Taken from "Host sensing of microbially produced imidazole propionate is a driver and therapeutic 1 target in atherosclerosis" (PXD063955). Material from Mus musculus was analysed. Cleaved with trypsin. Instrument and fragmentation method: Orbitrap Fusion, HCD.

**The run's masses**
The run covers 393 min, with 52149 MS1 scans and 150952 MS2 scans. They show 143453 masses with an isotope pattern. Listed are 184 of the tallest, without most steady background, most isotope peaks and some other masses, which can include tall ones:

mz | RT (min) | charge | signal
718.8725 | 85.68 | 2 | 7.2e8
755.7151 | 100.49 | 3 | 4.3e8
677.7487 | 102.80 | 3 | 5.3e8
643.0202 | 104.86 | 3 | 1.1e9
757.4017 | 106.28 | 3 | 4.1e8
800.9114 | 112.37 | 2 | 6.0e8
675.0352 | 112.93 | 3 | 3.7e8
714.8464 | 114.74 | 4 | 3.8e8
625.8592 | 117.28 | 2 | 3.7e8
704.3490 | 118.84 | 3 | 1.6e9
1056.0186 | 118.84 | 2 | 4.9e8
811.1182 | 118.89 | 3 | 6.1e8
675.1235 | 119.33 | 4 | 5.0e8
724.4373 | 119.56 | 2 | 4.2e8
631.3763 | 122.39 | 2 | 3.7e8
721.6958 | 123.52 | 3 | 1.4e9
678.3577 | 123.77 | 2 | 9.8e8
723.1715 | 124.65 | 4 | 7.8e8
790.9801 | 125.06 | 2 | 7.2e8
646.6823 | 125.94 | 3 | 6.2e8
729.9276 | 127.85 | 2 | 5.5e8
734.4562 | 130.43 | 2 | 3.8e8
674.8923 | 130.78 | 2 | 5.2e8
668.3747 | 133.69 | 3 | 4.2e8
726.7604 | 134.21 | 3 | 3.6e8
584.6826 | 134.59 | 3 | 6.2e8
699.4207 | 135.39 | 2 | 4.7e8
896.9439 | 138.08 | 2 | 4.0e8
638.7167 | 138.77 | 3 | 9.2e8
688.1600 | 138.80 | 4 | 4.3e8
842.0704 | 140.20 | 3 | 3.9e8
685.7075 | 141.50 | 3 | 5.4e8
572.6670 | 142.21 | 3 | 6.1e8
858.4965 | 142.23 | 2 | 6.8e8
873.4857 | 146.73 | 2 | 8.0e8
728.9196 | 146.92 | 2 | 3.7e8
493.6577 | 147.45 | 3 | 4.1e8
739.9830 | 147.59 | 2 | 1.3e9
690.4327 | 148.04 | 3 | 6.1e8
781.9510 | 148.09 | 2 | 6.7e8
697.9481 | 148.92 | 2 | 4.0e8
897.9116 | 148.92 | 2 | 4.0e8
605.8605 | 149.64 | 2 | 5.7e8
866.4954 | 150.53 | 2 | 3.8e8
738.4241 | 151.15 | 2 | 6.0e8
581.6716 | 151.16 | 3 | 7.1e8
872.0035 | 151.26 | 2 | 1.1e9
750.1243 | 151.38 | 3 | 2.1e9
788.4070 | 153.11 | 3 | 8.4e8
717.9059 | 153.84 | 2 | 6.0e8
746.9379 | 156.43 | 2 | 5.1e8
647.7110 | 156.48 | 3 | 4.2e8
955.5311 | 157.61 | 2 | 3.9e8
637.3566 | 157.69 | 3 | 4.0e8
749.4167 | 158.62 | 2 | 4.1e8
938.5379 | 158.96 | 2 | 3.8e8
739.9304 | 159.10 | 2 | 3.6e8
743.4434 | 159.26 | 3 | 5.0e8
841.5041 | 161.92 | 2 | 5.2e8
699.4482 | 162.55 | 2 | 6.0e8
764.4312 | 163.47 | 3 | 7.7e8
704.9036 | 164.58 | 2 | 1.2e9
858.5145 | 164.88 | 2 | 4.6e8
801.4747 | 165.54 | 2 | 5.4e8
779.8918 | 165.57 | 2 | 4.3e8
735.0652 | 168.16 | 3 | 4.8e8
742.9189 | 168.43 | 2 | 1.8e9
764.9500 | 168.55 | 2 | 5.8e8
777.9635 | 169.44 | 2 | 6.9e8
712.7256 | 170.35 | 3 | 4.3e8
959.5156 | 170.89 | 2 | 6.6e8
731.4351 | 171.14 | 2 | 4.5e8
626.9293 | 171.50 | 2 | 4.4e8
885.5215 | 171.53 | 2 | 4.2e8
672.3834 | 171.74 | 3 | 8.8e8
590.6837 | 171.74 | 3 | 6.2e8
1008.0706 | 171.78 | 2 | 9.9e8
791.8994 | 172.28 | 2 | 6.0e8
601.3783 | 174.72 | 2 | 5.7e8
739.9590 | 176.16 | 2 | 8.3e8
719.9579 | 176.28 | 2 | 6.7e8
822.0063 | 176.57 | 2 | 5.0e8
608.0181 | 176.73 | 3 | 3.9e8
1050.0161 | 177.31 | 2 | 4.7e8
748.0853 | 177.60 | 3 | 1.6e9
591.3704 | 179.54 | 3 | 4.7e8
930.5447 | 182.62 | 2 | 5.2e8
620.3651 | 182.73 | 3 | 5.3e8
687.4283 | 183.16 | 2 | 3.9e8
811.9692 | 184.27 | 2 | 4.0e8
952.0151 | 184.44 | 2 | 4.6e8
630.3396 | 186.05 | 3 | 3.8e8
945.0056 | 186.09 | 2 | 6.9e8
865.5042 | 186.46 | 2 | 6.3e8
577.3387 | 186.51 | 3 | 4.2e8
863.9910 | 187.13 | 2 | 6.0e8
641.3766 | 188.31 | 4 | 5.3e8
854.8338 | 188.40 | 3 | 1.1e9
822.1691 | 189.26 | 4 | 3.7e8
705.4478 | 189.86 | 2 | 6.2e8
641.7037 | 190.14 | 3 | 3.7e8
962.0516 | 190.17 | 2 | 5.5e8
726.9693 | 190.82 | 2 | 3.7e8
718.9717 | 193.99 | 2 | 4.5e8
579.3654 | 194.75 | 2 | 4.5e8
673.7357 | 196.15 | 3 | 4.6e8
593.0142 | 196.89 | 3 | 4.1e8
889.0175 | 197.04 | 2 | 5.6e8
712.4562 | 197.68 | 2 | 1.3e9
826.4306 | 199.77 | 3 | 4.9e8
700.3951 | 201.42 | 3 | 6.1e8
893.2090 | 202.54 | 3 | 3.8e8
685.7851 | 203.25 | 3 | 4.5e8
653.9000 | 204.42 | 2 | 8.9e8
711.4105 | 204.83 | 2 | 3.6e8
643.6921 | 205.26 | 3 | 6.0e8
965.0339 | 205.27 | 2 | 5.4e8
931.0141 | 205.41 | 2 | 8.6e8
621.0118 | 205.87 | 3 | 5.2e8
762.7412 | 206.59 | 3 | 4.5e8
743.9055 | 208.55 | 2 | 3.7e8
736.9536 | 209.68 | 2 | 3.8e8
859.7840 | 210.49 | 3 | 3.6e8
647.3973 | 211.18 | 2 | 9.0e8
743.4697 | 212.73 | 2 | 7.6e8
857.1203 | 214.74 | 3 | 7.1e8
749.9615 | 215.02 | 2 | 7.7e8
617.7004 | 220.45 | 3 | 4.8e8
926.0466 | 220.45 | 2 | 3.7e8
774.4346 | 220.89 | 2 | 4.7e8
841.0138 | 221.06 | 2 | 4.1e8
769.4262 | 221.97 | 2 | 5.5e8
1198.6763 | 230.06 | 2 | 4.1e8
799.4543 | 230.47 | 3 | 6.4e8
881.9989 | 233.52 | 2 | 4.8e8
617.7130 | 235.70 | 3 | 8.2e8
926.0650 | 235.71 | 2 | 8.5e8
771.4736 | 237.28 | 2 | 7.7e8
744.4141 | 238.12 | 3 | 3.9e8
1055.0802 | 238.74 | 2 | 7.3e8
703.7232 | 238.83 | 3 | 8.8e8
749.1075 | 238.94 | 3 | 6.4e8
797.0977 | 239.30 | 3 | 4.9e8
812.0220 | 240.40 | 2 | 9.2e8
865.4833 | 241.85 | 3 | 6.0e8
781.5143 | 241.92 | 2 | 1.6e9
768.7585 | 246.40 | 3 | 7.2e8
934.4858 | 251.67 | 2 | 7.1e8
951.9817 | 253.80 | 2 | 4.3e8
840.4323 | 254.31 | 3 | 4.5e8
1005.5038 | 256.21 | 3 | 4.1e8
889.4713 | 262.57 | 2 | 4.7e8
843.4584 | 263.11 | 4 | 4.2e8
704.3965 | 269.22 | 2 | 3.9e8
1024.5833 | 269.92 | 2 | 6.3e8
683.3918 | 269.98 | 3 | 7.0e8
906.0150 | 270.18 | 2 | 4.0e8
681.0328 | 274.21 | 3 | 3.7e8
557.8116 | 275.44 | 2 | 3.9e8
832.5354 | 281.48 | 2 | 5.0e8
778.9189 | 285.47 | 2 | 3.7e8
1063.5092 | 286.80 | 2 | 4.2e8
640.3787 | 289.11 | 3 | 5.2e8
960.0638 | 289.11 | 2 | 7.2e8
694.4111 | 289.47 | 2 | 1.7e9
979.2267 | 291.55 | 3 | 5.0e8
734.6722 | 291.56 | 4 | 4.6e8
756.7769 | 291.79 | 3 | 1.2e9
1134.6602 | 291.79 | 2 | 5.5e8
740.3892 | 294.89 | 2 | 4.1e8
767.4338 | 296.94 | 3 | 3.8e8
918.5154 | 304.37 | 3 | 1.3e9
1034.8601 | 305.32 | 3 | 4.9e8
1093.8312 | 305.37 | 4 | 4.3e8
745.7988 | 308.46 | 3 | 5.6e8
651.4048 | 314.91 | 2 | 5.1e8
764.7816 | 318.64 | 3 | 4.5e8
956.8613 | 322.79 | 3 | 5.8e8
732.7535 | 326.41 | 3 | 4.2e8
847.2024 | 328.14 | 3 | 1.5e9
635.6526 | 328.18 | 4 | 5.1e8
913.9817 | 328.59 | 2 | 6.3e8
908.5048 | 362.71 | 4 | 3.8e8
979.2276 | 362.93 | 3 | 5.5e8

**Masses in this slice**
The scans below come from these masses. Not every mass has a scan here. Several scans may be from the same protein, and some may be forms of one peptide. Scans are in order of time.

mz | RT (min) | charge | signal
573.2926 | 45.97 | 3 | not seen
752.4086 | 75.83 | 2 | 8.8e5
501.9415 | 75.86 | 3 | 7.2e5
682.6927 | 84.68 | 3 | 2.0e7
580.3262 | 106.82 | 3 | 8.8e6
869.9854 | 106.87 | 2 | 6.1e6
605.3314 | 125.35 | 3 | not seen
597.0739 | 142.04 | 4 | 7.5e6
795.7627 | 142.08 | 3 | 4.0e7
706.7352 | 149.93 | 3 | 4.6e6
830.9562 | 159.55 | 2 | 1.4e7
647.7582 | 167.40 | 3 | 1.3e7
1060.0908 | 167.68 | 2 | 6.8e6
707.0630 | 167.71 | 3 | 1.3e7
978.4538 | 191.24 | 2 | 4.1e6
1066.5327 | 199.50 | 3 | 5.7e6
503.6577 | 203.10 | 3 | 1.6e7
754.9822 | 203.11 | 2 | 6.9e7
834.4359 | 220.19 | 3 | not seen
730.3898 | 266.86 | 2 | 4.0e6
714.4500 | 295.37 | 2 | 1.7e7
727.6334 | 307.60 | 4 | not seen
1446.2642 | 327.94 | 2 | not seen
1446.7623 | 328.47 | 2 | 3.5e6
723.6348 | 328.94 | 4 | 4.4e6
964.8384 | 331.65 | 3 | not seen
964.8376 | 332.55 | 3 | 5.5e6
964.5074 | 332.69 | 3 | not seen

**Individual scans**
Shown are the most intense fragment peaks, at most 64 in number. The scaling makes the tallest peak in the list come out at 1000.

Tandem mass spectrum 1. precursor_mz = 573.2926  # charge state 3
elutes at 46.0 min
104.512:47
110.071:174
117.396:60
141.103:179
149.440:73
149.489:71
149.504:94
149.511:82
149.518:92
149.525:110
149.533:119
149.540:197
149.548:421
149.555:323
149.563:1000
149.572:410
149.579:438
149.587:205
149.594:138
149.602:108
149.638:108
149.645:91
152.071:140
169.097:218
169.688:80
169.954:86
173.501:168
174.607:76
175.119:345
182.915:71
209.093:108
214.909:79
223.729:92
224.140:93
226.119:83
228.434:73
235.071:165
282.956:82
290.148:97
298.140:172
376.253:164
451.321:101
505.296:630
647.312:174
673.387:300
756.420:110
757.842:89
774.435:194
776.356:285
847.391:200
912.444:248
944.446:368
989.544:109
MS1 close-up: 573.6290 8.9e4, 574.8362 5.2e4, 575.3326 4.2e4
Assignments: 175.12 = y1 +R; 290.15 = y2 +D; 647.31 = y6; 776.36 = y7 +E; 847.39 = y8 +A; 944.45 = y9 +P; 376.25 = b1 +[TMTpro]-A; 505.30 = b2 +E; 673.39 = b4 +PA; 774.44 = b5 +T; 756.42 = b5-H2O; 298.14 = internal EPA
Peptide: [TMTpro]-AEPATPAEAAQSDR
Estimated probability: 99%
Other contenders: n/a
Protein: Myb-binding protein 1A (Mybbp1a, Q7TPV4)

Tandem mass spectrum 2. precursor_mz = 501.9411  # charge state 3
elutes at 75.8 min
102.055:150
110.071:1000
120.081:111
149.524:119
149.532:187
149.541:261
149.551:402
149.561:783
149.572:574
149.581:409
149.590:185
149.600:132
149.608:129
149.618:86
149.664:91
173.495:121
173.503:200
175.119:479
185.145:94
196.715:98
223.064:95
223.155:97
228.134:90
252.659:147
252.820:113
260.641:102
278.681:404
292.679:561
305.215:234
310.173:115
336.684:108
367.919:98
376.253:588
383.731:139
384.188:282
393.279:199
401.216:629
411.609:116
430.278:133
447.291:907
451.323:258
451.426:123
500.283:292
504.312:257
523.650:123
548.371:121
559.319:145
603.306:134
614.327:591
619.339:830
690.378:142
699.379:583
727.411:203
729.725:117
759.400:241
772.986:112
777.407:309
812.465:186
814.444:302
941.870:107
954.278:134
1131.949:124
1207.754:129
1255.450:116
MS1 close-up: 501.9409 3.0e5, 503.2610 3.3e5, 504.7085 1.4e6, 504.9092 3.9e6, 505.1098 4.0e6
Assignments: 175.12 = y1 +R; 401.22 = y3 +PE; 500.28 = y4 +V; 614.33 = y5 +N; 727.41 = y6 +L; 814.44 = y7 +S; 376.25 = b1 +[TMTpro]-A; 504.31 = b2 +Q; 619.34 = b3 +D; 690.38 = b4 +A; 777.41 = b5 +S; 384.19 = y3-NH3; 759.40 = b5-H2O; 102.06 = Imm-E; 305.22 = intact tag
Peptide: [TMTpro]-AQDASLNVPER
Estimated probability: 99%
Other contenders: n/a
Protein: Myb-binding protein 1A (Mybbp1a, Q7TPV4)

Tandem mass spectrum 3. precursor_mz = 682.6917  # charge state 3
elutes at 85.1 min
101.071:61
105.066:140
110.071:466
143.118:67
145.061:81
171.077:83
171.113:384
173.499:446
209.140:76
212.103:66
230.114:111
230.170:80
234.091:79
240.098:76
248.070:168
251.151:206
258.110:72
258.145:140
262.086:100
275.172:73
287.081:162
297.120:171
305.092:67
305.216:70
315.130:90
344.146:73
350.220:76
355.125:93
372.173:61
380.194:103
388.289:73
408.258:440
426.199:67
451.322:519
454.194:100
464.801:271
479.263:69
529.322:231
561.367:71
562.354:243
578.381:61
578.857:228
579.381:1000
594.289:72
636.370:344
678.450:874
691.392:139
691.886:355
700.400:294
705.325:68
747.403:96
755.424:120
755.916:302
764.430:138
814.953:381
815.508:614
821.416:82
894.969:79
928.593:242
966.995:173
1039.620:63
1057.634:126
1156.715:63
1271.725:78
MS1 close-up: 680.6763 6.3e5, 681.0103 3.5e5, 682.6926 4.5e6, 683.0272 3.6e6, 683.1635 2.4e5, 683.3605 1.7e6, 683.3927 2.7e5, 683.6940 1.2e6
Assignments: 451.32 = y1 +K[TMTpro]; 579.38 = y2 +Q; 678.45 = y3 +V; 815.51 = y4 +H; 408.26 = y4++; 928.59 = y5 +L; 464.80 = y5++; 1057.63 = y6 +E; 529.32 = y6++; 1156.72 = y7 +V; 578.86 = y7++; 1271.73 = y8 +D; 636.37 = y8++; 700.40 = y9++ +Q; 764.43 = y10++ +Q; 814.95 = y11++ +T; 894.97 = y12++ +C[Carbamidomethyl]; 967.00 = y14++ +GS; 171.11 = b2 +IG; 258.15 = b3 +S; 561.37 = y2-H2O; 562.35 = y2-NH3; 1039.62 = y6-H2O; 691.39 = y9-H2O++; 691.89 = y9-NH3++; 755.42 = y10-H2O++; 755.92 = y10-NH3++; 143.12 = a2; 145.06 = internal GS; 212.10 = internal TQ-H2O; 230.11 = internal TQ; 234.09 = internal C[Carbamidomethyl]T-CO; 248.07 = internal SC[Carbamidomethyl]; 251.15 = internal LH; 262.09 = internal C[Carbamidomethyl]T; 287.08 = internal GSC[Carbamidomethyl]-H2O; 305.09 = internal GSC[Carbamidomethyl]; 344.15 = internal DVE; 350.22 = internal LHV; 380.19 = internal ELH; 479.26 = internal VELH; 101.07 = Imm-Q; 110.07 = Imm-H; 305.22 = intact tag
Peptide: IGSC[Carbamidomethyl]TQQDVELHVQK[TMTpro]
Estimated probability: 99%
Other contenders: n/a
Protein: Aspartate--tRNA ligase, cytoplasmic (Dars1, Q922B2)

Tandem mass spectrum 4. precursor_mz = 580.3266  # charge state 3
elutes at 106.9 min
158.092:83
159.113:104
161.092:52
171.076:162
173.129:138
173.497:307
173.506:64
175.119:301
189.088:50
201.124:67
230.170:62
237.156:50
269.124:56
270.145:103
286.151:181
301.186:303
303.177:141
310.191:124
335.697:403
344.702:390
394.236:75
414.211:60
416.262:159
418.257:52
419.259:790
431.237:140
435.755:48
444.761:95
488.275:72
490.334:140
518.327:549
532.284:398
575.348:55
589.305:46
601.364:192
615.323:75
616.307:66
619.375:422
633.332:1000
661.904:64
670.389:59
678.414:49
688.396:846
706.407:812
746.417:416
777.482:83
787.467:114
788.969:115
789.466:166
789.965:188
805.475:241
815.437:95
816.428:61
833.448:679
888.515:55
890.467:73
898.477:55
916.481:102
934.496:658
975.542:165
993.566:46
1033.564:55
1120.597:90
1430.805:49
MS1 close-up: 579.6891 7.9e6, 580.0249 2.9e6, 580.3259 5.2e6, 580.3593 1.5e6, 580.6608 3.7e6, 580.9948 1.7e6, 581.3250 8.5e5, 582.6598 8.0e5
Assignments: 175.12 = y1 +R; 303.18 = y2 +Q; 431.24 = y3 +Q; 532.28 = y4 +T; 633.33 = y5 +T; 746.42 = y6 +L; 833.45 = y7 +S; 934.50 = y8 +T; 1033.56 = y9 +V; 1120.60 = y10 +S; 419.26 = b1 +[TMTpro]-N; 518.33 = b2 +V; 619.38 = b3 +T; 706.41 = b4 +S; 805.48 = b5 +V; 158.09 = y1-NH3; 286.15 = y2-NH3; 414.21 = y3-NH3; 615.32 = y5-H2O; 616.31 = y5-NH3; 815.44 = y7-H2O; 816.43 = y7-NH3; 916.48 = y8-H2O; 601.36 = b3-H2O; 688.40 = b4-H2O; 787.47 = b5-H2O; 888.52 = b6-H2O; 975.54 = b7-H2O; 490.33 = a2; 678.41 = a4; 777.48 = a5; 161.09 = internal TS-CO; 171.08 = internal TS-H2O; 173.13 = internal VT-CO; 189.09 = internal TS; 201.12 = internal VT
Peptide: [TMTpro]-NVTSVTSLTTQQR
Estimated probability: 99%
Other contenders: n/a
Protein: Myb-binding protein 1A (Mybbp1a, Q7TPV4)

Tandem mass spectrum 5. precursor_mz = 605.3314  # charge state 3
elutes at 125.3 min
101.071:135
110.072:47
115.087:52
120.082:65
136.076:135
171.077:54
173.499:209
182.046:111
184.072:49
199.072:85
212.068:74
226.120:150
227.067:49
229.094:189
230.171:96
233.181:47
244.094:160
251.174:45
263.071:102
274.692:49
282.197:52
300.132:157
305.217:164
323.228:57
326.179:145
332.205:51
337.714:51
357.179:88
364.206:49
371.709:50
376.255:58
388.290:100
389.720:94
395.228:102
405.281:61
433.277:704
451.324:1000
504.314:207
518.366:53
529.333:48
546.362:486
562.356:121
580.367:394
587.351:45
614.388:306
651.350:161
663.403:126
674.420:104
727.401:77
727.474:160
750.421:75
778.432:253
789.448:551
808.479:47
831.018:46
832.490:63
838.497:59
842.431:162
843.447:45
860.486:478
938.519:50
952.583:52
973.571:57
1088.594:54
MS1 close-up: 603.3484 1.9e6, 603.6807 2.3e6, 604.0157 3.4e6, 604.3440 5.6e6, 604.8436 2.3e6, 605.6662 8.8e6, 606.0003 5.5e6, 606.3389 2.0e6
Assignments: 451.32 = y1 +K[TMTpro]; 614.39 = y2 +Y; 727.47 = y3 +L; 952.58 = y5 +PQ; 229.09 = b2 +NN; 300.13 = b3 +A; 838.50 = y4-NH3; 212.07 = b2-NH3; 101.07 = Imm-Q; 136.08 = Imm-Y; 305.22 = intact tag
Peptide: NNAYLAQSPQLYK[TMTpro]
Estimated probability: 99%
Other contenders: n/a
Protein: Aspartate--tRNA ligase, cytoplasmic (Dars1, Q922B2)

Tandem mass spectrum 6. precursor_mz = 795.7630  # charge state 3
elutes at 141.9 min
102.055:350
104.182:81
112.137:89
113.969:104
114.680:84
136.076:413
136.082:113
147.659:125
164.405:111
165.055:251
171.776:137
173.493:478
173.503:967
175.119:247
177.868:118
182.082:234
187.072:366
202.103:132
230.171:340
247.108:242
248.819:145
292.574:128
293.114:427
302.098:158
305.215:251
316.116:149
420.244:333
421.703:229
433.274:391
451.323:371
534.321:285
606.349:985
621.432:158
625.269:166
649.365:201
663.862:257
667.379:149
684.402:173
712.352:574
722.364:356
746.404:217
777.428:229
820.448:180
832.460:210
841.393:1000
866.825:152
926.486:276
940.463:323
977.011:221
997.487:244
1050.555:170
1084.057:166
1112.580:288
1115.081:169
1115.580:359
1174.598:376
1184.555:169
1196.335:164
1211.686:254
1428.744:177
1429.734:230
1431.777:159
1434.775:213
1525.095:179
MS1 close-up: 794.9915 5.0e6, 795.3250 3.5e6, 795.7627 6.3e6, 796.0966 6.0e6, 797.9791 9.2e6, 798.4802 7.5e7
Assignments: 175.12 = y1 +R; 722.36 = y5; 1211.69 = y7 +GK[TMTpro]; 606.35 = y7++; 663.86 = y8++ +N[Deamidated]; 820.45 = y11++ +LAE; 926.49 = y13++ +PD; 977.01 = y14++ +T; 433.27 = b1 +[TMTpro]-Q; 534.32 = b2 +T; 746.40 = b4 +PD; 1174.60 = b8; 832.46 = b10++ +GK[TMTpro]; 302.10 = internal EN[Deamidated]G; 316.12 = internal AEN[Deamidated]; 102.06 = Imm-E; 136.08 = Imm-Y; 305.22 = intact tag
Peptide: [TMTpro]-QTPDLAEN[Deamidated]GK[TMTpro]PWTYR
Estimated probability: 99%
Other contenders: n/a
Protein: Myb-binding protein 1A (Mybbp1a, Q7TPV4)

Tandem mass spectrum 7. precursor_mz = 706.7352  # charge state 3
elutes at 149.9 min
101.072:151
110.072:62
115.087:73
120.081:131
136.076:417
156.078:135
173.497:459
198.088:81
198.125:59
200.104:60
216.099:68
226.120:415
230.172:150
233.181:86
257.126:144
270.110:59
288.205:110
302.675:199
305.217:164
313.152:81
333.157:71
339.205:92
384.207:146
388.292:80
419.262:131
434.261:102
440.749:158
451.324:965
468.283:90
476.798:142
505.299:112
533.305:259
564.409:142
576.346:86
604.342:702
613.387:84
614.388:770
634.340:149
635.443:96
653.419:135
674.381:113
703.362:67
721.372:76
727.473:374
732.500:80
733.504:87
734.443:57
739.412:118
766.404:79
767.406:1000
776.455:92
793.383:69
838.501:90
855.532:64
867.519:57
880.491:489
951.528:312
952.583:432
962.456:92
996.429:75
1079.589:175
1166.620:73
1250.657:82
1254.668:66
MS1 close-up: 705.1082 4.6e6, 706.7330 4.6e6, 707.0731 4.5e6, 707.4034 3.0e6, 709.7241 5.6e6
Against scan 5, the neutral mass is about 304.21 Da heavier. Shared peaks include scan 5's y1, y2, y3 and y5. Moved by the same mass: that scan's b2 to 533.31, b3 to 604.34.
Assignments: 451.32 = y1 +K[TMTpro]; 614.39 = y2 +Y; 727.47 = y3 +L; 855.53 = y4 +Q; 952.58 = y5 +P; 476.80 = y5++; 419.26 = b1 +[TMTpro]-N; 533.31 = b2 +N; 604.34 = b3 +A; 767.41 = b4 +Y; 880.49 = b5 +L; 951.53 = b6 +A; 1079.59 = b7 +Q; 1166.62 = b8 +S; 838.50 = y4-NH3; 468.28 = y5-NH3++; 576.35 = a3; 739.41 = a4; 198.09 = internal QS-H2O; 198.13 = internal PQ-CO; 200.10 = internal AQ; 216.10 = internal QS; 226.12 = internal PQ; 313.15 = internal QSP; 339.21 = internal PQL; 101.07 = Imm-Q; 136.08 = Imm-Y; 305.22 = intact tag
Peptide: [TMTpro]-NNAYLAQSPQLYK[TMTpro]
Estimated probability: 99%
Other contenders: n/a
Protein: Aspartate--tRNA ligase, cytoplasmic (Dars1, Q922B2)

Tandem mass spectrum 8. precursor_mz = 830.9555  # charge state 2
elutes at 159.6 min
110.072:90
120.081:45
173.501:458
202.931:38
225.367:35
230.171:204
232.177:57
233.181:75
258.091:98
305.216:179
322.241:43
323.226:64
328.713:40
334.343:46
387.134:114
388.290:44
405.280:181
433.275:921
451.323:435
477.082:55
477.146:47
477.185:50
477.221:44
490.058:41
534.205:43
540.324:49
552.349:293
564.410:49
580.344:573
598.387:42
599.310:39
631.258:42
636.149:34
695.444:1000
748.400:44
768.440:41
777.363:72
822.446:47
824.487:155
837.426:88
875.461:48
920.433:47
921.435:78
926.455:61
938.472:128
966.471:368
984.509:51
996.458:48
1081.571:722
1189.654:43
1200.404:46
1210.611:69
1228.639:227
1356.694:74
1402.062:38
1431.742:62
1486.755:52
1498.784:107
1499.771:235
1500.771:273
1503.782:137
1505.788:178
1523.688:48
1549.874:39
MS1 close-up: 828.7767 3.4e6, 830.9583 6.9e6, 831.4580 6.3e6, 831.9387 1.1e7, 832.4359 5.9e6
Assignments: 451.32 = y1 +K[TMTpro]; 598.39 = y2 +F; 695.44 = y3 +P; 824.49 = y4 +E; 1081.57 = y6 +PC[Carbamidomethyl]; 1228.64 = y7 +F; 433.28 = b1 +[TMTpro]-Q; 580.34 = b2 +F; 837.43 = b4 +PC[Carbamidomethyl]; 966.47 = b5 +E; 405.28 = a1; 552.35 = a2; 938.47 = a5; 822.45 = prec-NH3++; 258.09 = internal PC[Carbamidomethyl]; 387.13 = internal PC[Carbamidomethyl]E; 534.21 = internal FPC[Carbamidomethyl]E; 631.26 = internal PC[Carbamidomethyl]EPF; 120.08 = Imm-F; 305.22 = intact tag
Peptide: [TMTpro]-QFPC[Carbamidomethyl]EPFK[TMTpro]
Estimated probability: 99%
Other contenders: n/a
Protein: Aspartate--tRNA ligase, cytoplasmic (Dars1, Q922B2)

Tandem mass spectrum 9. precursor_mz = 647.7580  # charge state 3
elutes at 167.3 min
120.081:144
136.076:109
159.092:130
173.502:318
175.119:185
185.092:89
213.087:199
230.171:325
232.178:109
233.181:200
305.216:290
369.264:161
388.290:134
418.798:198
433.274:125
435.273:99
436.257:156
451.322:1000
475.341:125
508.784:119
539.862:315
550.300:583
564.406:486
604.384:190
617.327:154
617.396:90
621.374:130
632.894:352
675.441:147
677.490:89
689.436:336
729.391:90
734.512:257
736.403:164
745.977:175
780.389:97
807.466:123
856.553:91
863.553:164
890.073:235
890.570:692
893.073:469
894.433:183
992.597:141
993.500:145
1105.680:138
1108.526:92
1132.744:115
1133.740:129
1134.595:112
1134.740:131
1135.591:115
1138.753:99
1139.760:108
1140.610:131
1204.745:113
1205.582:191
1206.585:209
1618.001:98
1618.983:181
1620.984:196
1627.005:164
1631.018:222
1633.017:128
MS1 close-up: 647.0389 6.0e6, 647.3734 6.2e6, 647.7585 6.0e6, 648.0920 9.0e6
Assignments: 451.32 = y1 +K[TMTpro]; 564.41 = y2 +L; 677.49 = y3 +L; 734.51 = y4 +G; 863.55 = y5 +E; 992.60 = y6 +E; 1105.68 = y7 +L; 1204.75 = y8 +V; 369.26 = b1++ +[TMTpro]-K[TMTpro]; 418.80 = b2++ +V; 475.34 = b3++ +L; 539.86 = b4++ +E; 604.38 = b5++ +E; 632.89 = b6++ +G; 689.44 = b7++ +L; 745.98 = b8++ +L; 305.22 = intact tag
Peptide: [TMTpro]-K[TMTpro]VLEEGLLK[TMTpro]
Estimated probability: 99%
Other contenders: n/a
Protein: Myb-binding protein 1A (Mybbp1a, Q7TPV4)
Likely also present: [TMTpro]-MNVSPDVNYEELAR (3+, m/z 647.66): 175.12 = y1; 550.30 = b2; 617.33 = y5; 736.40 = b4; 780.39 = y6; 894.43 = y7; 993.50 = y8; 1108.53 = y9; 1205.58 = y10

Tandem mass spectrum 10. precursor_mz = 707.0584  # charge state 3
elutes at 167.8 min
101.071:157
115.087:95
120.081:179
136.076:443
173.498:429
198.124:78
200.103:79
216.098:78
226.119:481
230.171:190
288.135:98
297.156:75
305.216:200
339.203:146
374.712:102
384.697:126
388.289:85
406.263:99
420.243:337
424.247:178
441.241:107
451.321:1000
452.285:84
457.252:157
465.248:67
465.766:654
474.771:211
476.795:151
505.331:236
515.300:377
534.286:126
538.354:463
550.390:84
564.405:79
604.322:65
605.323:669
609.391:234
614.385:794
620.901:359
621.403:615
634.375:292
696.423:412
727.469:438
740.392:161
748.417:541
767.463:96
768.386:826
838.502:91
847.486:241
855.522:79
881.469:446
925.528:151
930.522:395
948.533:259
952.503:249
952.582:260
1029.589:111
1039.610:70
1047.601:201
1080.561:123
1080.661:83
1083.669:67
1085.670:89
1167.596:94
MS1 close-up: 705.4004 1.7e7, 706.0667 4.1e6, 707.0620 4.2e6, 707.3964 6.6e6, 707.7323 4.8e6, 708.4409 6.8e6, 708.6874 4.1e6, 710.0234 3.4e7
Relative to scan 7, this peptide measures about 0.97 Da heavier. Recurring here: scan 7's y1, y2, y3, y4, y5 and y5++. Moved by the same mass: scan 7's b2 to 534.29, b3 to 605.32, b4 to 768.39, b5 to 881.47, b6 to 952.50.
Assignments: 451.32 = y1 +K[TMTpro]; 614.39 = y2 +Y; 727.47 = y3 +L; 855.52 = y4 +Q; 952.58 = y5 +P; 476.80 = y5++; 1039.61 = y6 +S; 420.24 = b1 +[TMTpro]-N[Deamidated]; 534.29 = b2 +N; 605.32 = b3 +A; 768.39 = b4 +Y; 881.47 = b5 +L; 952.50 = b6 +A; 1080.56 = b7 +Q; 1167.60 = b8 +S; 838.50 = y4-NH3; 740.39 = a4; 339.20 = internal PQL; 101.07 = Imm-Q; 136.08 = Imm-Y; 305.22 = intact tag
Peptide: [TMTpro]-N[Deamidated]NAYLAQSPQLYK[TMTpro]
Estimated probability: 95%
Other contenders: n/a
Protein: Aspartate--tRNA ligase, cytoplasmic (Dars1, Q922B2)

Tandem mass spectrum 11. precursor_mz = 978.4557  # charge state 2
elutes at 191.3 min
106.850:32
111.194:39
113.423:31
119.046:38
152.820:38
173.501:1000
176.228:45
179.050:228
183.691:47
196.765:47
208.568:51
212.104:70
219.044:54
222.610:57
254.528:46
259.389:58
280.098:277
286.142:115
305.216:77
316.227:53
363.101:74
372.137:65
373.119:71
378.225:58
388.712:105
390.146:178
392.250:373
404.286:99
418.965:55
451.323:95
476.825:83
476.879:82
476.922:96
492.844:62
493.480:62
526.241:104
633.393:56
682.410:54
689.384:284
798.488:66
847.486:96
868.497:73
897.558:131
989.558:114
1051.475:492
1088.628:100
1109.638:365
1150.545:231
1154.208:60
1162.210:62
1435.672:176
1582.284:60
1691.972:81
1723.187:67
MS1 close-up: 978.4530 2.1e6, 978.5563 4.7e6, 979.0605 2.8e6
Assignments: 179.05 = y1 +C[Carbamidomethyl]; 280.10 = y2 +T; 392.25 = b1 +[TMTpro]-S; 689.38 = b4 +PAE; 1051.48 = b7 +SC[Carbamidomethyl]D; 1150.55 = b8 +V; 1435.67 = b11 +LGD; 390.15 = y3-H2O; 286.14 = internal LGD; 363.10 = internal SC[Carbamidomethyl]D; 305.22 = intact tag
Peptide: [TMTpro]-SPAESC[Carbamidomethyl]DVLGDIQTC[Carbamidomethyl]
Estimated probability: 99%
Other contenders: n/a
Protein: Myb-binding protein 1A (Mybbp1a, Q7TPV4)

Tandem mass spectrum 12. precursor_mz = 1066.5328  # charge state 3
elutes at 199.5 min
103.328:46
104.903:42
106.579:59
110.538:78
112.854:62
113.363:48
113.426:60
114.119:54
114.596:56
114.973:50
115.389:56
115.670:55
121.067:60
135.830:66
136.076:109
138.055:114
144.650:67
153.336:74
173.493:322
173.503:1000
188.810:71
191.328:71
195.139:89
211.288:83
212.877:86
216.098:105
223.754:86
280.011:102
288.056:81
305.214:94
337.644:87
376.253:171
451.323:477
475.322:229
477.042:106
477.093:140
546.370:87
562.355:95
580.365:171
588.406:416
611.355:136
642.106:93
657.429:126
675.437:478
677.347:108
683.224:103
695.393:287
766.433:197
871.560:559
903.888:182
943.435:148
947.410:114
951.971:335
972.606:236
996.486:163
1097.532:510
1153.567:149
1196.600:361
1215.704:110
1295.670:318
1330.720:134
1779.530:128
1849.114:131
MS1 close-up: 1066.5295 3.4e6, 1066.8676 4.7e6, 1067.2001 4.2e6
Assignments: 451.32 = y1 +K[TMTpro]; 580.37 = y2 +E; 695.39 = y3 +D; 766.43 = y4 +A; 996.49 = y6 +DD; 1097.53 = y7 +T; 1196.60 = y8 +V; 1295.67 = y9 +V; 376.25 = b1 +[TMTpro]-A; 475.32 = b2 +V; 588.41 = b3 +L; 675.44 = b4 +S; 871.56 = b6 +PV; 972.61 = b7 +T; 1215.70 = b9 +NE; 1330.72 = b10 +D; 562.36 = y2-H2O; 657.43 = b4-H2O; 216.10 = internal TN; 305.21 = intact tag
Peptide: [TMTpro]-AVLSPVTNEDEDDNVVVTDDADEK[TMTpro]
Estimated probability: 99%
Other contenders: n/a
Protein: Myb-binding protein 1A (Mybbp1a, Q7TPV4)

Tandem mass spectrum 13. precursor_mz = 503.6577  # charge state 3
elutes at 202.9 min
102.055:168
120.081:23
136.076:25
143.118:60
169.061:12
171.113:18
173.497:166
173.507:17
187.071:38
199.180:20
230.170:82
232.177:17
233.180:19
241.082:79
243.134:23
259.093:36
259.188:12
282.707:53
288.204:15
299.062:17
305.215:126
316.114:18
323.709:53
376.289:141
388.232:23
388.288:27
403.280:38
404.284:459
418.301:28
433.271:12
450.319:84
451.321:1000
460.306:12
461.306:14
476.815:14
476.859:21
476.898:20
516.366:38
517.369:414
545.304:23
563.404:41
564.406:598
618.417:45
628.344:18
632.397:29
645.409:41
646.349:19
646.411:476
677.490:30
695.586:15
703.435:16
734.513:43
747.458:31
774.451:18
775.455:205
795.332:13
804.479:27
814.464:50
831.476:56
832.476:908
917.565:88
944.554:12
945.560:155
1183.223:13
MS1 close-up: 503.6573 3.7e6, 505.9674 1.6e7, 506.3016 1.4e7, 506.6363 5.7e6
Against scan 9, the neutral mass is about 432.30 Da lighter. Recurring here: that scan's y1, y2, y3 and y4.
Assignments: 451.32 = y1 +K[TMTpro]; 564.41 = y2 +L; 282.71 = y2++; 677.49 = y3 +L; 734.51 = y4 +G; 404.28 = b1 +[TMTpro]-V; 517.37 = b2 +L; 646.41 = b3 +E; 775.46 = b4 +E; 832.48 = b5 +G; 945.56 = b6 +L; 814.46 = b5-H2O; 376.29 = a1; 618.42 = a3; 747.46 = a4; 804.48 = a5; 917.57 = a6; 143.12 = internal GL-CO; 169.06 = internal EG-H2O; 171.11 = internal GL; 187.07 = internal EG; 241.08 = internal EE-H2O; 243.13 = internal LE; 259.09 = internal EE; 316.11 = internal EEG; 102.06 = Imm-E; 305.22 = intact tag
Peptide: [TMTpro]-VLEEGLLK[TMTpro]
Estimated probability: 99%
Other contenders: n/a
Protein: Myb-binding protein 1A (Mybbp1a, Q7TPV4)

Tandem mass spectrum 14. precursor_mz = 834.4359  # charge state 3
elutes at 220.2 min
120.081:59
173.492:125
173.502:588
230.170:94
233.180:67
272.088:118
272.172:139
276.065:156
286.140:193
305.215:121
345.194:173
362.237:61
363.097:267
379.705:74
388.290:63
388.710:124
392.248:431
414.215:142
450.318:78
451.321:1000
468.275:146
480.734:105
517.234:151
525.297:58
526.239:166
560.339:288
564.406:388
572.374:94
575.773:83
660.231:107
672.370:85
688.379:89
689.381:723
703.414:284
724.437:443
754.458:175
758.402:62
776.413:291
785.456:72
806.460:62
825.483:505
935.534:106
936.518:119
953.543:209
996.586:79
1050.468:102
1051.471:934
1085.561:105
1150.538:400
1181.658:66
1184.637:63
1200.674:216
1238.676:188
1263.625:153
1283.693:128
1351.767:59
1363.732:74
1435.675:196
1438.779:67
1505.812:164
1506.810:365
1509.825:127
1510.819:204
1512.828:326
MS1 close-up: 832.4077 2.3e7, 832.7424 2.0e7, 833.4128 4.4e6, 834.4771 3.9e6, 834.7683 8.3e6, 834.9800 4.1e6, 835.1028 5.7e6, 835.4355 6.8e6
Against scan 11, the neutral mass is about 545.39 Da heavier. Shared peaks include that scan's b1, b4, b7, b8 and b11. Shifted by that mass: that scan's y1 to 724.44 (y3 here), y2 to 825.48 (y4 here).
Assignments: 451.32 = y1 +K[TMTpro]; 564.41 = y2 +I; 724.44 = y3 +C[Carbamidomethyl]; 825.48 = y4 +T; 953.54 = y5 +Q; 1181.66 = y7 +DI; 1238.68 = y8 +G; 1351.77 = y9 +L; 392.25 = b1 +[TMTpro]-S; 560.34 = b3 +PA; 689.38 = b4 +E; 776.41 = b5 +S; 1051.47 = b7 +C[Carbamidomethyl]D; 1150.54 = b8 +V; 1263.63 = b9 +L; 1435.68 = b11 +GD; 935.53 = y5-H2O; 936.52 = y5-NH3; 468.28 = y5-H2O++; 758.40 = b5-H2O; 276.07 = internal C[Carbamidomethyl]D; 286.14 = internal LGD; 363.10 = internal SC[Carbamidomethyl]D; 660.23 = internal PAESC[Carbamidomethyl]D; 305.22 = intact tag
Peptide: [TMTpro]-SPAESC[Carbamidomethyl]DVLGDIQTC[Carbamidomethyl]IK[TMTpro]
Estimated probability: 99%
Other contenders: n/a
Protein: Myb-binding protein 1A (Mybbp1a, Q7TPV4)

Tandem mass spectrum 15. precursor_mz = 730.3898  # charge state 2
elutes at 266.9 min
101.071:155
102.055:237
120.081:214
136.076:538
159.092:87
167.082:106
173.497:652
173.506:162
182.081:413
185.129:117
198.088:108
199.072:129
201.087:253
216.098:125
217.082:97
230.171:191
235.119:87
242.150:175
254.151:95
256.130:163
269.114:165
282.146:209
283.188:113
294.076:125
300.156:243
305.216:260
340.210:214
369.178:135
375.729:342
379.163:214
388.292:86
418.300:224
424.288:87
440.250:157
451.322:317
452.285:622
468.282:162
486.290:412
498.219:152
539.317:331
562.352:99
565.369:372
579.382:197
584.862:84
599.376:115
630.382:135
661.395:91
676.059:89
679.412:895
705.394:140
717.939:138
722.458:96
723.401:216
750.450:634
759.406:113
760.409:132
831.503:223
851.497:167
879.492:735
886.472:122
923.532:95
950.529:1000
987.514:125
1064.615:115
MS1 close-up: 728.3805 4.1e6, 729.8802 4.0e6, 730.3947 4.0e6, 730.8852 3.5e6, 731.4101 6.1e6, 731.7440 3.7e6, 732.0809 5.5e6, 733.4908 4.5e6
Assignments: 182.08 = y1 +Y; 269.11 = y2 +S; 452.29 = b1 +[TMTpro]-F; 565.37 = b2 +L; 679.41 = b3 +N; 750.45 = b4 +A; 879.49 = b5 +E; 950.53 = b6 +A; 379.16 = y3-H2O; 661.40 = b3-H2O; 424.29 = a1; 722.46 = a4; 851.50 = a5; 185.13 = internal AL; 198.09 = internal QS-H2O; 201.09 = internal AE; 216.10 = internal QS; 242.15 = internal LQ; 101.07 = Imm-Q; 102.06 = Imm-E; 120.08 = Imm-F; 136.08 = Imm-Y; 305.22 = intact tag
Peptide: [TMTpro]-FLNAEALQSY
Estimated probability: 99%
Other contenders: n/a
Protein: Myb-binding protein 1A (Mybbp1a, Q7TPV4)

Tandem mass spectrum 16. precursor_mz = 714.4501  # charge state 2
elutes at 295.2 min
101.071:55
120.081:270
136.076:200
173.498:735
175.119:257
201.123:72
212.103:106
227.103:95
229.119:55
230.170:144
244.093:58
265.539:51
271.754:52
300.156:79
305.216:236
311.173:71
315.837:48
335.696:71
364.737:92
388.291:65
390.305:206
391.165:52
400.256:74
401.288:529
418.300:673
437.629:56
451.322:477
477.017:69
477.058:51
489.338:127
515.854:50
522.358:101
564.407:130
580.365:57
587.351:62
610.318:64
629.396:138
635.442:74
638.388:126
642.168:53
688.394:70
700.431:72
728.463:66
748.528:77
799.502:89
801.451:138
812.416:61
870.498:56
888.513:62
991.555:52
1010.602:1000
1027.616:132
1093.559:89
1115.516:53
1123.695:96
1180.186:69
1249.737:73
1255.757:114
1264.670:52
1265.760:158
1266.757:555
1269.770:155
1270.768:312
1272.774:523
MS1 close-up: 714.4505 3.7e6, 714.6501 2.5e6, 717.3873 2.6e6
Assignments: 175.12 = y1 +R; 401.29 = y3 +LL; 700.43 = y6 +ALD; 400.26 = y7++ +V; 1010.60 = y9 +PN; 418.30 = b1 +[TMTpro]-L; 629.40 = b3 +PN; 728.46 = b4 +V; 799.50 = b5 +A; 1027.62 = b7 +LD; 390.31 = a1; 300.16 = internal ALD; 311.17 = internal PNV; 610.32 = internal PNVALD; 305.22 = intact tag
Peptide: [TMTpro]-LPNVALDLLR
Estimated probability: 99%
Other contenders: n/a
Protein: Myb-binding protein 1A (Mybbp1a, Q7TPV4)

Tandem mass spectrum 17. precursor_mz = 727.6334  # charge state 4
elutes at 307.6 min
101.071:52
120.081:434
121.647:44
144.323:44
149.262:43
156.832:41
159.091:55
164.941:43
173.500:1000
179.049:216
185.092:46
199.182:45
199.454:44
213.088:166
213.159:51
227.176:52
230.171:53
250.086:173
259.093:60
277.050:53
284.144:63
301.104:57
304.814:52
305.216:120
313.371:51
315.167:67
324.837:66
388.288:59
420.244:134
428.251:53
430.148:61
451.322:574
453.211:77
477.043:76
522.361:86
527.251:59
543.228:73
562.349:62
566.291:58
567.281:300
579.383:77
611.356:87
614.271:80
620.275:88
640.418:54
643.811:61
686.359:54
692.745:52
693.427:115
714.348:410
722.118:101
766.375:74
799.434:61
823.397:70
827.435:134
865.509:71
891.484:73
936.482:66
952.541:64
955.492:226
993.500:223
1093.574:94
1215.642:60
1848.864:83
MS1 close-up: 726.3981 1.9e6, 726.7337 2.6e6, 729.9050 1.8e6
Assignments: 451.32 = y1 +K[TMTpro]; 579.38 = y2 +Q; 693.43 = y3 +N; 865.51 = y5 +TA; 952.54 = y6 +S; 420.24 = b1 +[TMTpro]-D; 567.28 = b2 +M[Oxidation]; 714.35 = b3 +F; 827.44 = b4 +L; 955.49 = b5 +Q; 686.36 = a3; 799.43 = a4; 315.17 = internal LNS; 428.25 = internal LNSL; 527.25 = internal PDLNS; 101.07 = Imm-Q; 120.08 = Imm-F; 305.22 = intact tag
Peptide: [TMTpro]-DM[Oxidation]FLQPDLNSLVDFSTANQK[TMTpro]
Estimated probability: 99%
Other contenders: n/a
Protein: Myb-binding protein 1A (Mybbp1a, Q7TPV4)

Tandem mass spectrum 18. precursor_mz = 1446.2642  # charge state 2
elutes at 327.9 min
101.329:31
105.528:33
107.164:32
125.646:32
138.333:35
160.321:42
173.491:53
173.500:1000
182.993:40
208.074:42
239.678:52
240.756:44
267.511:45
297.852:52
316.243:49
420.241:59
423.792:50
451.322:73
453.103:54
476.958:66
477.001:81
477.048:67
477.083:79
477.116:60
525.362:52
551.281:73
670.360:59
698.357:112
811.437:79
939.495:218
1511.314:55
Compared with scan 17, this peptide measures about 15.99 Da lighter. Shared peaks include that scan's b1 and y1. Shifted by that mass: that scan's b2 to 551.28, b3 to 698.36, b4 to 811.44, b5 to 939.50.
Assignments: 451.32 = y1 +K[TMTpro]; 420.24 = b1 +[TMTpro]-D; 551.28 = b2 +M; 698.36 = b3 +F; 811.44 = b4 +L; 939.50 = b5 +Q; 670.36 = a3
Peptide: [TMTpro]-DMFLQPDLNSLVDFSTANQK[TMTpro]
Estimated probability: 90%
Other contenders: n/a
Protein: Myb-binding protein 1A (Mybbp1a, Q7TPV4)

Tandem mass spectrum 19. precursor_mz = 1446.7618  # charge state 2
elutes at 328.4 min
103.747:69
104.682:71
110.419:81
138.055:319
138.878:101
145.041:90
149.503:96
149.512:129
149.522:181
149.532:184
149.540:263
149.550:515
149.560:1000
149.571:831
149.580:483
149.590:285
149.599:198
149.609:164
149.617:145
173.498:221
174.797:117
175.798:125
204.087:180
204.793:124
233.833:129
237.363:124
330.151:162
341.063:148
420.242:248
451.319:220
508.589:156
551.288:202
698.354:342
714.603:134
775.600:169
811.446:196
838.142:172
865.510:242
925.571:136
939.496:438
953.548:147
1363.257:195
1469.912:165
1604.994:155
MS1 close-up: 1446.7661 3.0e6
Assignments: 451.32 = y1 +K[TMTpro]; 865.51 = y5; 420.24 = b1 +[TMTpro]-D; 551.29 = b2 +M; 698.35 = b3 +F; 811.45 = b4 +L; 939.50 = b5 +Q
Peptide: [TMTpro]-DMFLQPDLNSLVDFSTANQK[TMTpro] selected as M+1
Estimated probability: 85%
Other contenders: other, 15%
Protein: Myb-binding protein 1A (Mybbp1a, Q7TPV4)

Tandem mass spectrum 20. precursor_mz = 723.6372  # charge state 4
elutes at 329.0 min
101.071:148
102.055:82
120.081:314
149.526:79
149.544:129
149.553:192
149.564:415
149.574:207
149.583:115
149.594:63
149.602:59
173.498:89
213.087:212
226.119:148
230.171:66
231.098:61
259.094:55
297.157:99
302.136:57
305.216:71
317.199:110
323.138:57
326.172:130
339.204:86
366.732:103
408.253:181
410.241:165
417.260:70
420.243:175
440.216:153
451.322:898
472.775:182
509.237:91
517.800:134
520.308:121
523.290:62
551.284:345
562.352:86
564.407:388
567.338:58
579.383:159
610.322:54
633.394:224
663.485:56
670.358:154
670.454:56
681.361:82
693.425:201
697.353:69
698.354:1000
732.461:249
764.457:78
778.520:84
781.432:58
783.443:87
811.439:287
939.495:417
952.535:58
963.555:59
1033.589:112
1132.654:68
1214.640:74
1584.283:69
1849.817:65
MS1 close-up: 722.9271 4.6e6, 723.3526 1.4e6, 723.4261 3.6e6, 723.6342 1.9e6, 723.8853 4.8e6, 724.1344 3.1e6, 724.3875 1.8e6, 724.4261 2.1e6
Same neutral mass as scan 18, in a different charge state. Recurring here: that scan's b1, b2, b3, b4, b5 and y1.
Assignments: 451.32 = y1 +K[TMTpro]; 579.38 = y2 +Q; 693.43 = y3 +N; 764.46 = y4 +A; 952.54 = y6 +ST; 1214.64 = y8 +DF; 420.24 = b1 +[TMTpro]-D; 551.28 = b2 +M; 698.35 = b3 +F; 811.44 = b4 +L; 939.50 = b5 +Q; 562.35 = y2-NH3; 523.29 = a2; 670.36 = a3; 783.44 = a4; 213.09 = internal PD; 226.12 = internal QP; 326.17 = internal PDL; 339.20 = internal LQP; 440.22 = internal PDLN; 101.07 = Imm-Q; 120.08 = Imm-F; 305.22 = intact tag
Peptide: [TMTpro]-DMFLQPDLNSLVDFSTANQK[TMTpro]
Estimated probability: 99%
Other contenders: n/a
Protein: Myb-binding protein 1A (Mybbp1a, Q7TPV4)
Likely also present: [TMTpro]-NTLVTEAVQAPQLAAEAVNVIK[TMTpro] (4+, m/z 722.67): 520.31 = b2; 564.41 = y2; 633.39 = b3; 732.46 = b4; 1033.59 = b7; 1132.65 = b8

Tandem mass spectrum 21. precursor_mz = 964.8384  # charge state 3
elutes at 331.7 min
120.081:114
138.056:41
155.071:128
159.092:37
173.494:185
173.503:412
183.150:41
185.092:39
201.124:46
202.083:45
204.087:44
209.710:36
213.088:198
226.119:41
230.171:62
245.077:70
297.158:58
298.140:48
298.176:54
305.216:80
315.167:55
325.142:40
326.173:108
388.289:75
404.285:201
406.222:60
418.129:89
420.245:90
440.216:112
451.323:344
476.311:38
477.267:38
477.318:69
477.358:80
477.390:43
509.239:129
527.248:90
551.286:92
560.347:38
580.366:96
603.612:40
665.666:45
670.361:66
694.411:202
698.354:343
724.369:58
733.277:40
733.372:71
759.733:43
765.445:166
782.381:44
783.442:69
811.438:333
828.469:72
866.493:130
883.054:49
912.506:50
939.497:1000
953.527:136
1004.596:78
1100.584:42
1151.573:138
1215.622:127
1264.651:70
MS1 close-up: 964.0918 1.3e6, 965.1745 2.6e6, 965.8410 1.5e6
Relative to scan 20, this peptide measures about 0.97 Da heavier. Recurring here: scan 20's b1, b2, b3, b4, b5 and y1. Moved by the same mass: that scan's y2 to 580.37, y3 to 694.41, y4 to 765.45, y6 to 953.53, y8 to 1215.62.
Assignments: 451.32 = y1 +K[TMTpro]; 580.37 = y2 +Q[Deamidated]; 694.41 = y3 +N; 765.45 = y4 +A; 866.49 = y5 +T; 953.53 = y6 +S; 477.27 = y6++; 1215.62 = y8 +DF; 420.25 = b1 +[TMTpro]-D; 551.29 = b2 +M; 698.35 = b3 +F; 811.44 = b4 +L; 939.50 = b5 +Q; 1151.57 = b7 +PD; 1264.65 = b8 +L; 670.36 = a3; 783.44 = a4; 185.09 = internal PD-CO; 201.12 = internal SL; 202.08 = internal NS; 213.09 = internal PD; 226.12 = internal QP; 297.16 = internal LNS-H2O; 315.17 = internal LNS; 326.17 = internal PDL; 440.22 = internal PDLN; 527.25 = internal PDLNS; 120.08 = Imm-F; 305.22 = intact tag
Peptide: [TMTpro]-DMFLQPDLNSLVDFSTANQ[Deamidated]K[TMTpro]
Estimated probability: 98%
Other contenders: n/a
Protein: Myb-binding protein 1A (Mybbp1a, Q7TPV4)

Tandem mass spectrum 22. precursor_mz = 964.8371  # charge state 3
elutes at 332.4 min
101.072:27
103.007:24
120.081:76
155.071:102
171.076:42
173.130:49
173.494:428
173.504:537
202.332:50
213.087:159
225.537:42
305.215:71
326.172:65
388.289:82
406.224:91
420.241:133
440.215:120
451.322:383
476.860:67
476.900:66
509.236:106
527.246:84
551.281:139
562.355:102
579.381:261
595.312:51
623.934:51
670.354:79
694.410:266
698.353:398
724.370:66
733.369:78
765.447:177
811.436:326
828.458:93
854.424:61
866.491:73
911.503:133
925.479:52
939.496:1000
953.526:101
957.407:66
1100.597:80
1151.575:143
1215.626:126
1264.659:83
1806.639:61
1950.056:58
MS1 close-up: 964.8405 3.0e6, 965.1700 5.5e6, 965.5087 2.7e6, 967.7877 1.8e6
The same precursor as scan 21. A modification may sit on another residue here, which would move the fragments between the two sites. Recurring here: that scan's b7, b8, y1, y3, y4, y5, y6 and y8.
Assignments: 451.32 = y1 +K[TMTpro]; 579.38 = y2 +Q; 694.41 = y3 +N[Deamidated]; 765.45 = y4 +A; 866.49 = y5 +T; 953.53 = y6 +S; 1100.60 = y7 +F; 1215.63 = y8 +D; 420.24 = b1 +[TMTpro]-D; 551.28 = b2 +M; 698.35 = b3 +F; 811.44 = b4 +L; 939.50 = b5 +Q; 1151.58 = b7 +PD; 1264.66 = b8 +L; 562.36 = y2-NH3; 670.35 = a3; 911.50 = a5; 213.09 = internal PD; 326.17 = internal PDL; 440.22 = internal PDLN; 527.25 = internal PDLNS; 101.07 = Imm-Q; 120.08 = Imm-F; 305.22 = intact tag
Peptide: [TMTpro]-DMFLQPDLNSLVDFSTAN[Deamidated]QK[TMTpro]
Estimated probability: 99%
Other contenders: n/a
Protein: Myb-binding protein 1A (Mybbp1a, Q7TPV4)

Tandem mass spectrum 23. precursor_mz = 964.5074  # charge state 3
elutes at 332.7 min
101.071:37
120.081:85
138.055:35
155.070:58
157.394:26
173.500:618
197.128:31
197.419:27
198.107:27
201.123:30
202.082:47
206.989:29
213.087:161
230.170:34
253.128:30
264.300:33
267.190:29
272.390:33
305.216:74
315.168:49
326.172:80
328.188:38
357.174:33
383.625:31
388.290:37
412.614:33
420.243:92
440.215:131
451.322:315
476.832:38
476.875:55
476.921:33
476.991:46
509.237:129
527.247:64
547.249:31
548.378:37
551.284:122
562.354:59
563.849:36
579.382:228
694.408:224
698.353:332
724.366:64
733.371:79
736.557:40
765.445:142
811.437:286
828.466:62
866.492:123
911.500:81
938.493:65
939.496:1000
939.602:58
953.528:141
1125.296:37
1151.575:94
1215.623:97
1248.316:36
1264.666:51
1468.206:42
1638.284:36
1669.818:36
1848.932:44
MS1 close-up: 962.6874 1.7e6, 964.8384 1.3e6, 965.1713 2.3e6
The same neutral mass as scan 18, in a different charge state, but 5 min later. The peaks in common include scan 18's b1, b2, b3, b4, b5 and y1.
Assignments: 451.32 = y1 +K[TMTpro]; 579.38 = y2 +Q; 420.24 = b1 +[TMTpro]-D; 551.28 = b2 +M; 698.35 = b3 +F; 811.44 = b4 +L; 939.50 = b5 +Q; 1151.58 = b7 +PD; 1264.67 = b8 +L; 562.35 = y2-NH3; 911.50 = a5; 201.12 = internal SL; 202.08 = internal NS; 213.09 = internal PD; 315.17 = internal LNS; 326.17 = internal PDL; 328.19 = internal LVD; 440.22 = internal PDLN; 527.25 = internal PDLNS; 101.07 = Imm-Q; 120.08 = Imm-F; 305.22 = intact tag
Peptide: [TMTpro]-DMFLQPDLNSLVDFSTANQK[TMTpro]
Estimated probability: 90%
Other contenders: n/a
Protein: Myb-binding protein 1A (Mybbp1a, Q7TPV4)

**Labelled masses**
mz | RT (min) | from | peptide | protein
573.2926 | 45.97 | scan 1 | [TMTpro]-AEPATPAEAAQSDR | Mybbp1a
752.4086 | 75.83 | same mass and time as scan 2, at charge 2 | [TMTpro]-AQDASLNVPER | Mybbp1a
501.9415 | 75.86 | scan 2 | [TMTpro]-AQDASLNVPER | Mybbp1a
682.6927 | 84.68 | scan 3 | IGSC[Carbamidomethyl]TQQDVELHVQK[TMTpro] | Dars1
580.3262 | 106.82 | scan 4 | [TMTpro]-NVTSVTSLTTQQR | Mybbp1a
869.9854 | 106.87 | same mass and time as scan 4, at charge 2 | [TMTpro]-NVTSVTSLTTQQR | Mybbp1a
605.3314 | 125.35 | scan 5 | NNAYLAQSPQLYK[TMTpro] | Dars1
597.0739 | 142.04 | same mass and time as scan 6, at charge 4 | [TMTpro]-QTPDLAEN[Deamidated]GK[TMTpro]PWTYR | Mybbp1a
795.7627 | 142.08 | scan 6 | [TMTpro]-QTPDLAEN[Deamidated]GK[TMTpro]PWTYR | Mybbp1a
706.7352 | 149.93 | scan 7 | [TMTpro]-NNAYLAQSPQLYK[TMTpro] | Dars1
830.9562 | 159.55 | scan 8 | [TMTpro]-QFPC[Carbamidomethyl]EPFK[TMTpro] | Dars1
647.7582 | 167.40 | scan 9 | [TMTpro]-K[TMTpro]VLEEGLLK[TMTpro] | Mybbp1a
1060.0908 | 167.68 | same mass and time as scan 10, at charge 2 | [TMTpro]-N[Deamidated]NAYLAQSPQLYK[TMTpro] | Dars1
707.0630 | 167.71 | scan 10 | [TMTpro]-N[Deamidated]NAYLAQSPQLYK[TMTpro] | Dars1
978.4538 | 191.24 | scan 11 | [TMTpro]-SPAESC[Carbamidomethyl]DVLGDIQTC[Carbamidomethyl] | Mybbp1a
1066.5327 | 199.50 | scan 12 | [TMTpro]-AVLSPVTNEDEDDNVVVTDDADEK[TMTpro] | Mybbp1a
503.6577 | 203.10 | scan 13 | [TMTpro]-VLEEGLLK[TMTpro] | Mybbp1a
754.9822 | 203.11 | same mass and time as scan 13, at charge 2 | [TMTpro]-VLEEGLLK[TMTpro] | Mybbp1a
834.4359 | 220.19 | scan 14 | [TMTpro]-SPAESC[Carbamidomethyl]DVLGDIQTC[Carbamidomethyl]IK[TMTpro] | Mybbp1a
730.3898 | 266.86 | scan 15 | [TMTpro]-FLNAEALQSY | Mybbp1a
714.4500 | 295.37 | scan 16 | [TMTpro]-LPNVALDLLR | Mybbp1a
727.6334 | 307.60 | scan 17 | [TMTpro]-DM[Oxidation]FLQPDLNSLVDFSTANQK[TMTpro] | Mybbp1a
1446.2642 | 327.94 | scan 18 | [TMTpro]-DMFLQPDLNSLVDFSTANQK[TMTpro] | Mybbp1a
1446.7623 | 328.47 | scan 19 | [TMTpro]-DMFLQPDLNSLVDFSTANQK[TMTpro] selected as M+1 | Mybbp1a
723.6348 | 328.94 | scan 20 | [TMTpro]-DMFLQPDLNSLVDFSTANQK[TMTpro] | Mybbp1a
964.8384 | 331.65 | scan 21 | [TMTpro]-DMFLQPDLNSLVDFSTANQ[Deamidated]K[TMTpro] | Mybbp1a
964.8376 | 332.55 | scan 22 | [TMTpro]-DMFLQPDLNSLVDFSTAN[Deamidated]QK[TMTpro] | Mybbp1a
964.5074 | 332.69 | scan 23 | [TMTpro]-DMFLQPDLNSLVDFSTANQK[TMTpro] | Mybbp1a

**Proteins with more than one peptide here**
- Scans 1, 2, 4, 6, 9, 11, 12, 13, 14, 15, 16, 17, 18, 19, 20, 21, 22 and 23: 12 peptides of Myb-binding protein 1A (Mybbp1a, Q7TPV4). These scans cover residues 10-23, 262-271, 285-293, 395-404, 410-429, 431-441, 528-542, 556-568, 607-623 and 689-712 of its 1344 residues.
- Scans 3, 5, 7, 8 and 10: 3 peptides of Aspartate--tRNA ligase, cytoplasmic (Dars1, Q922B2). These scans cover residues 127-141, 242-254 and 331-338 of its 501 residues.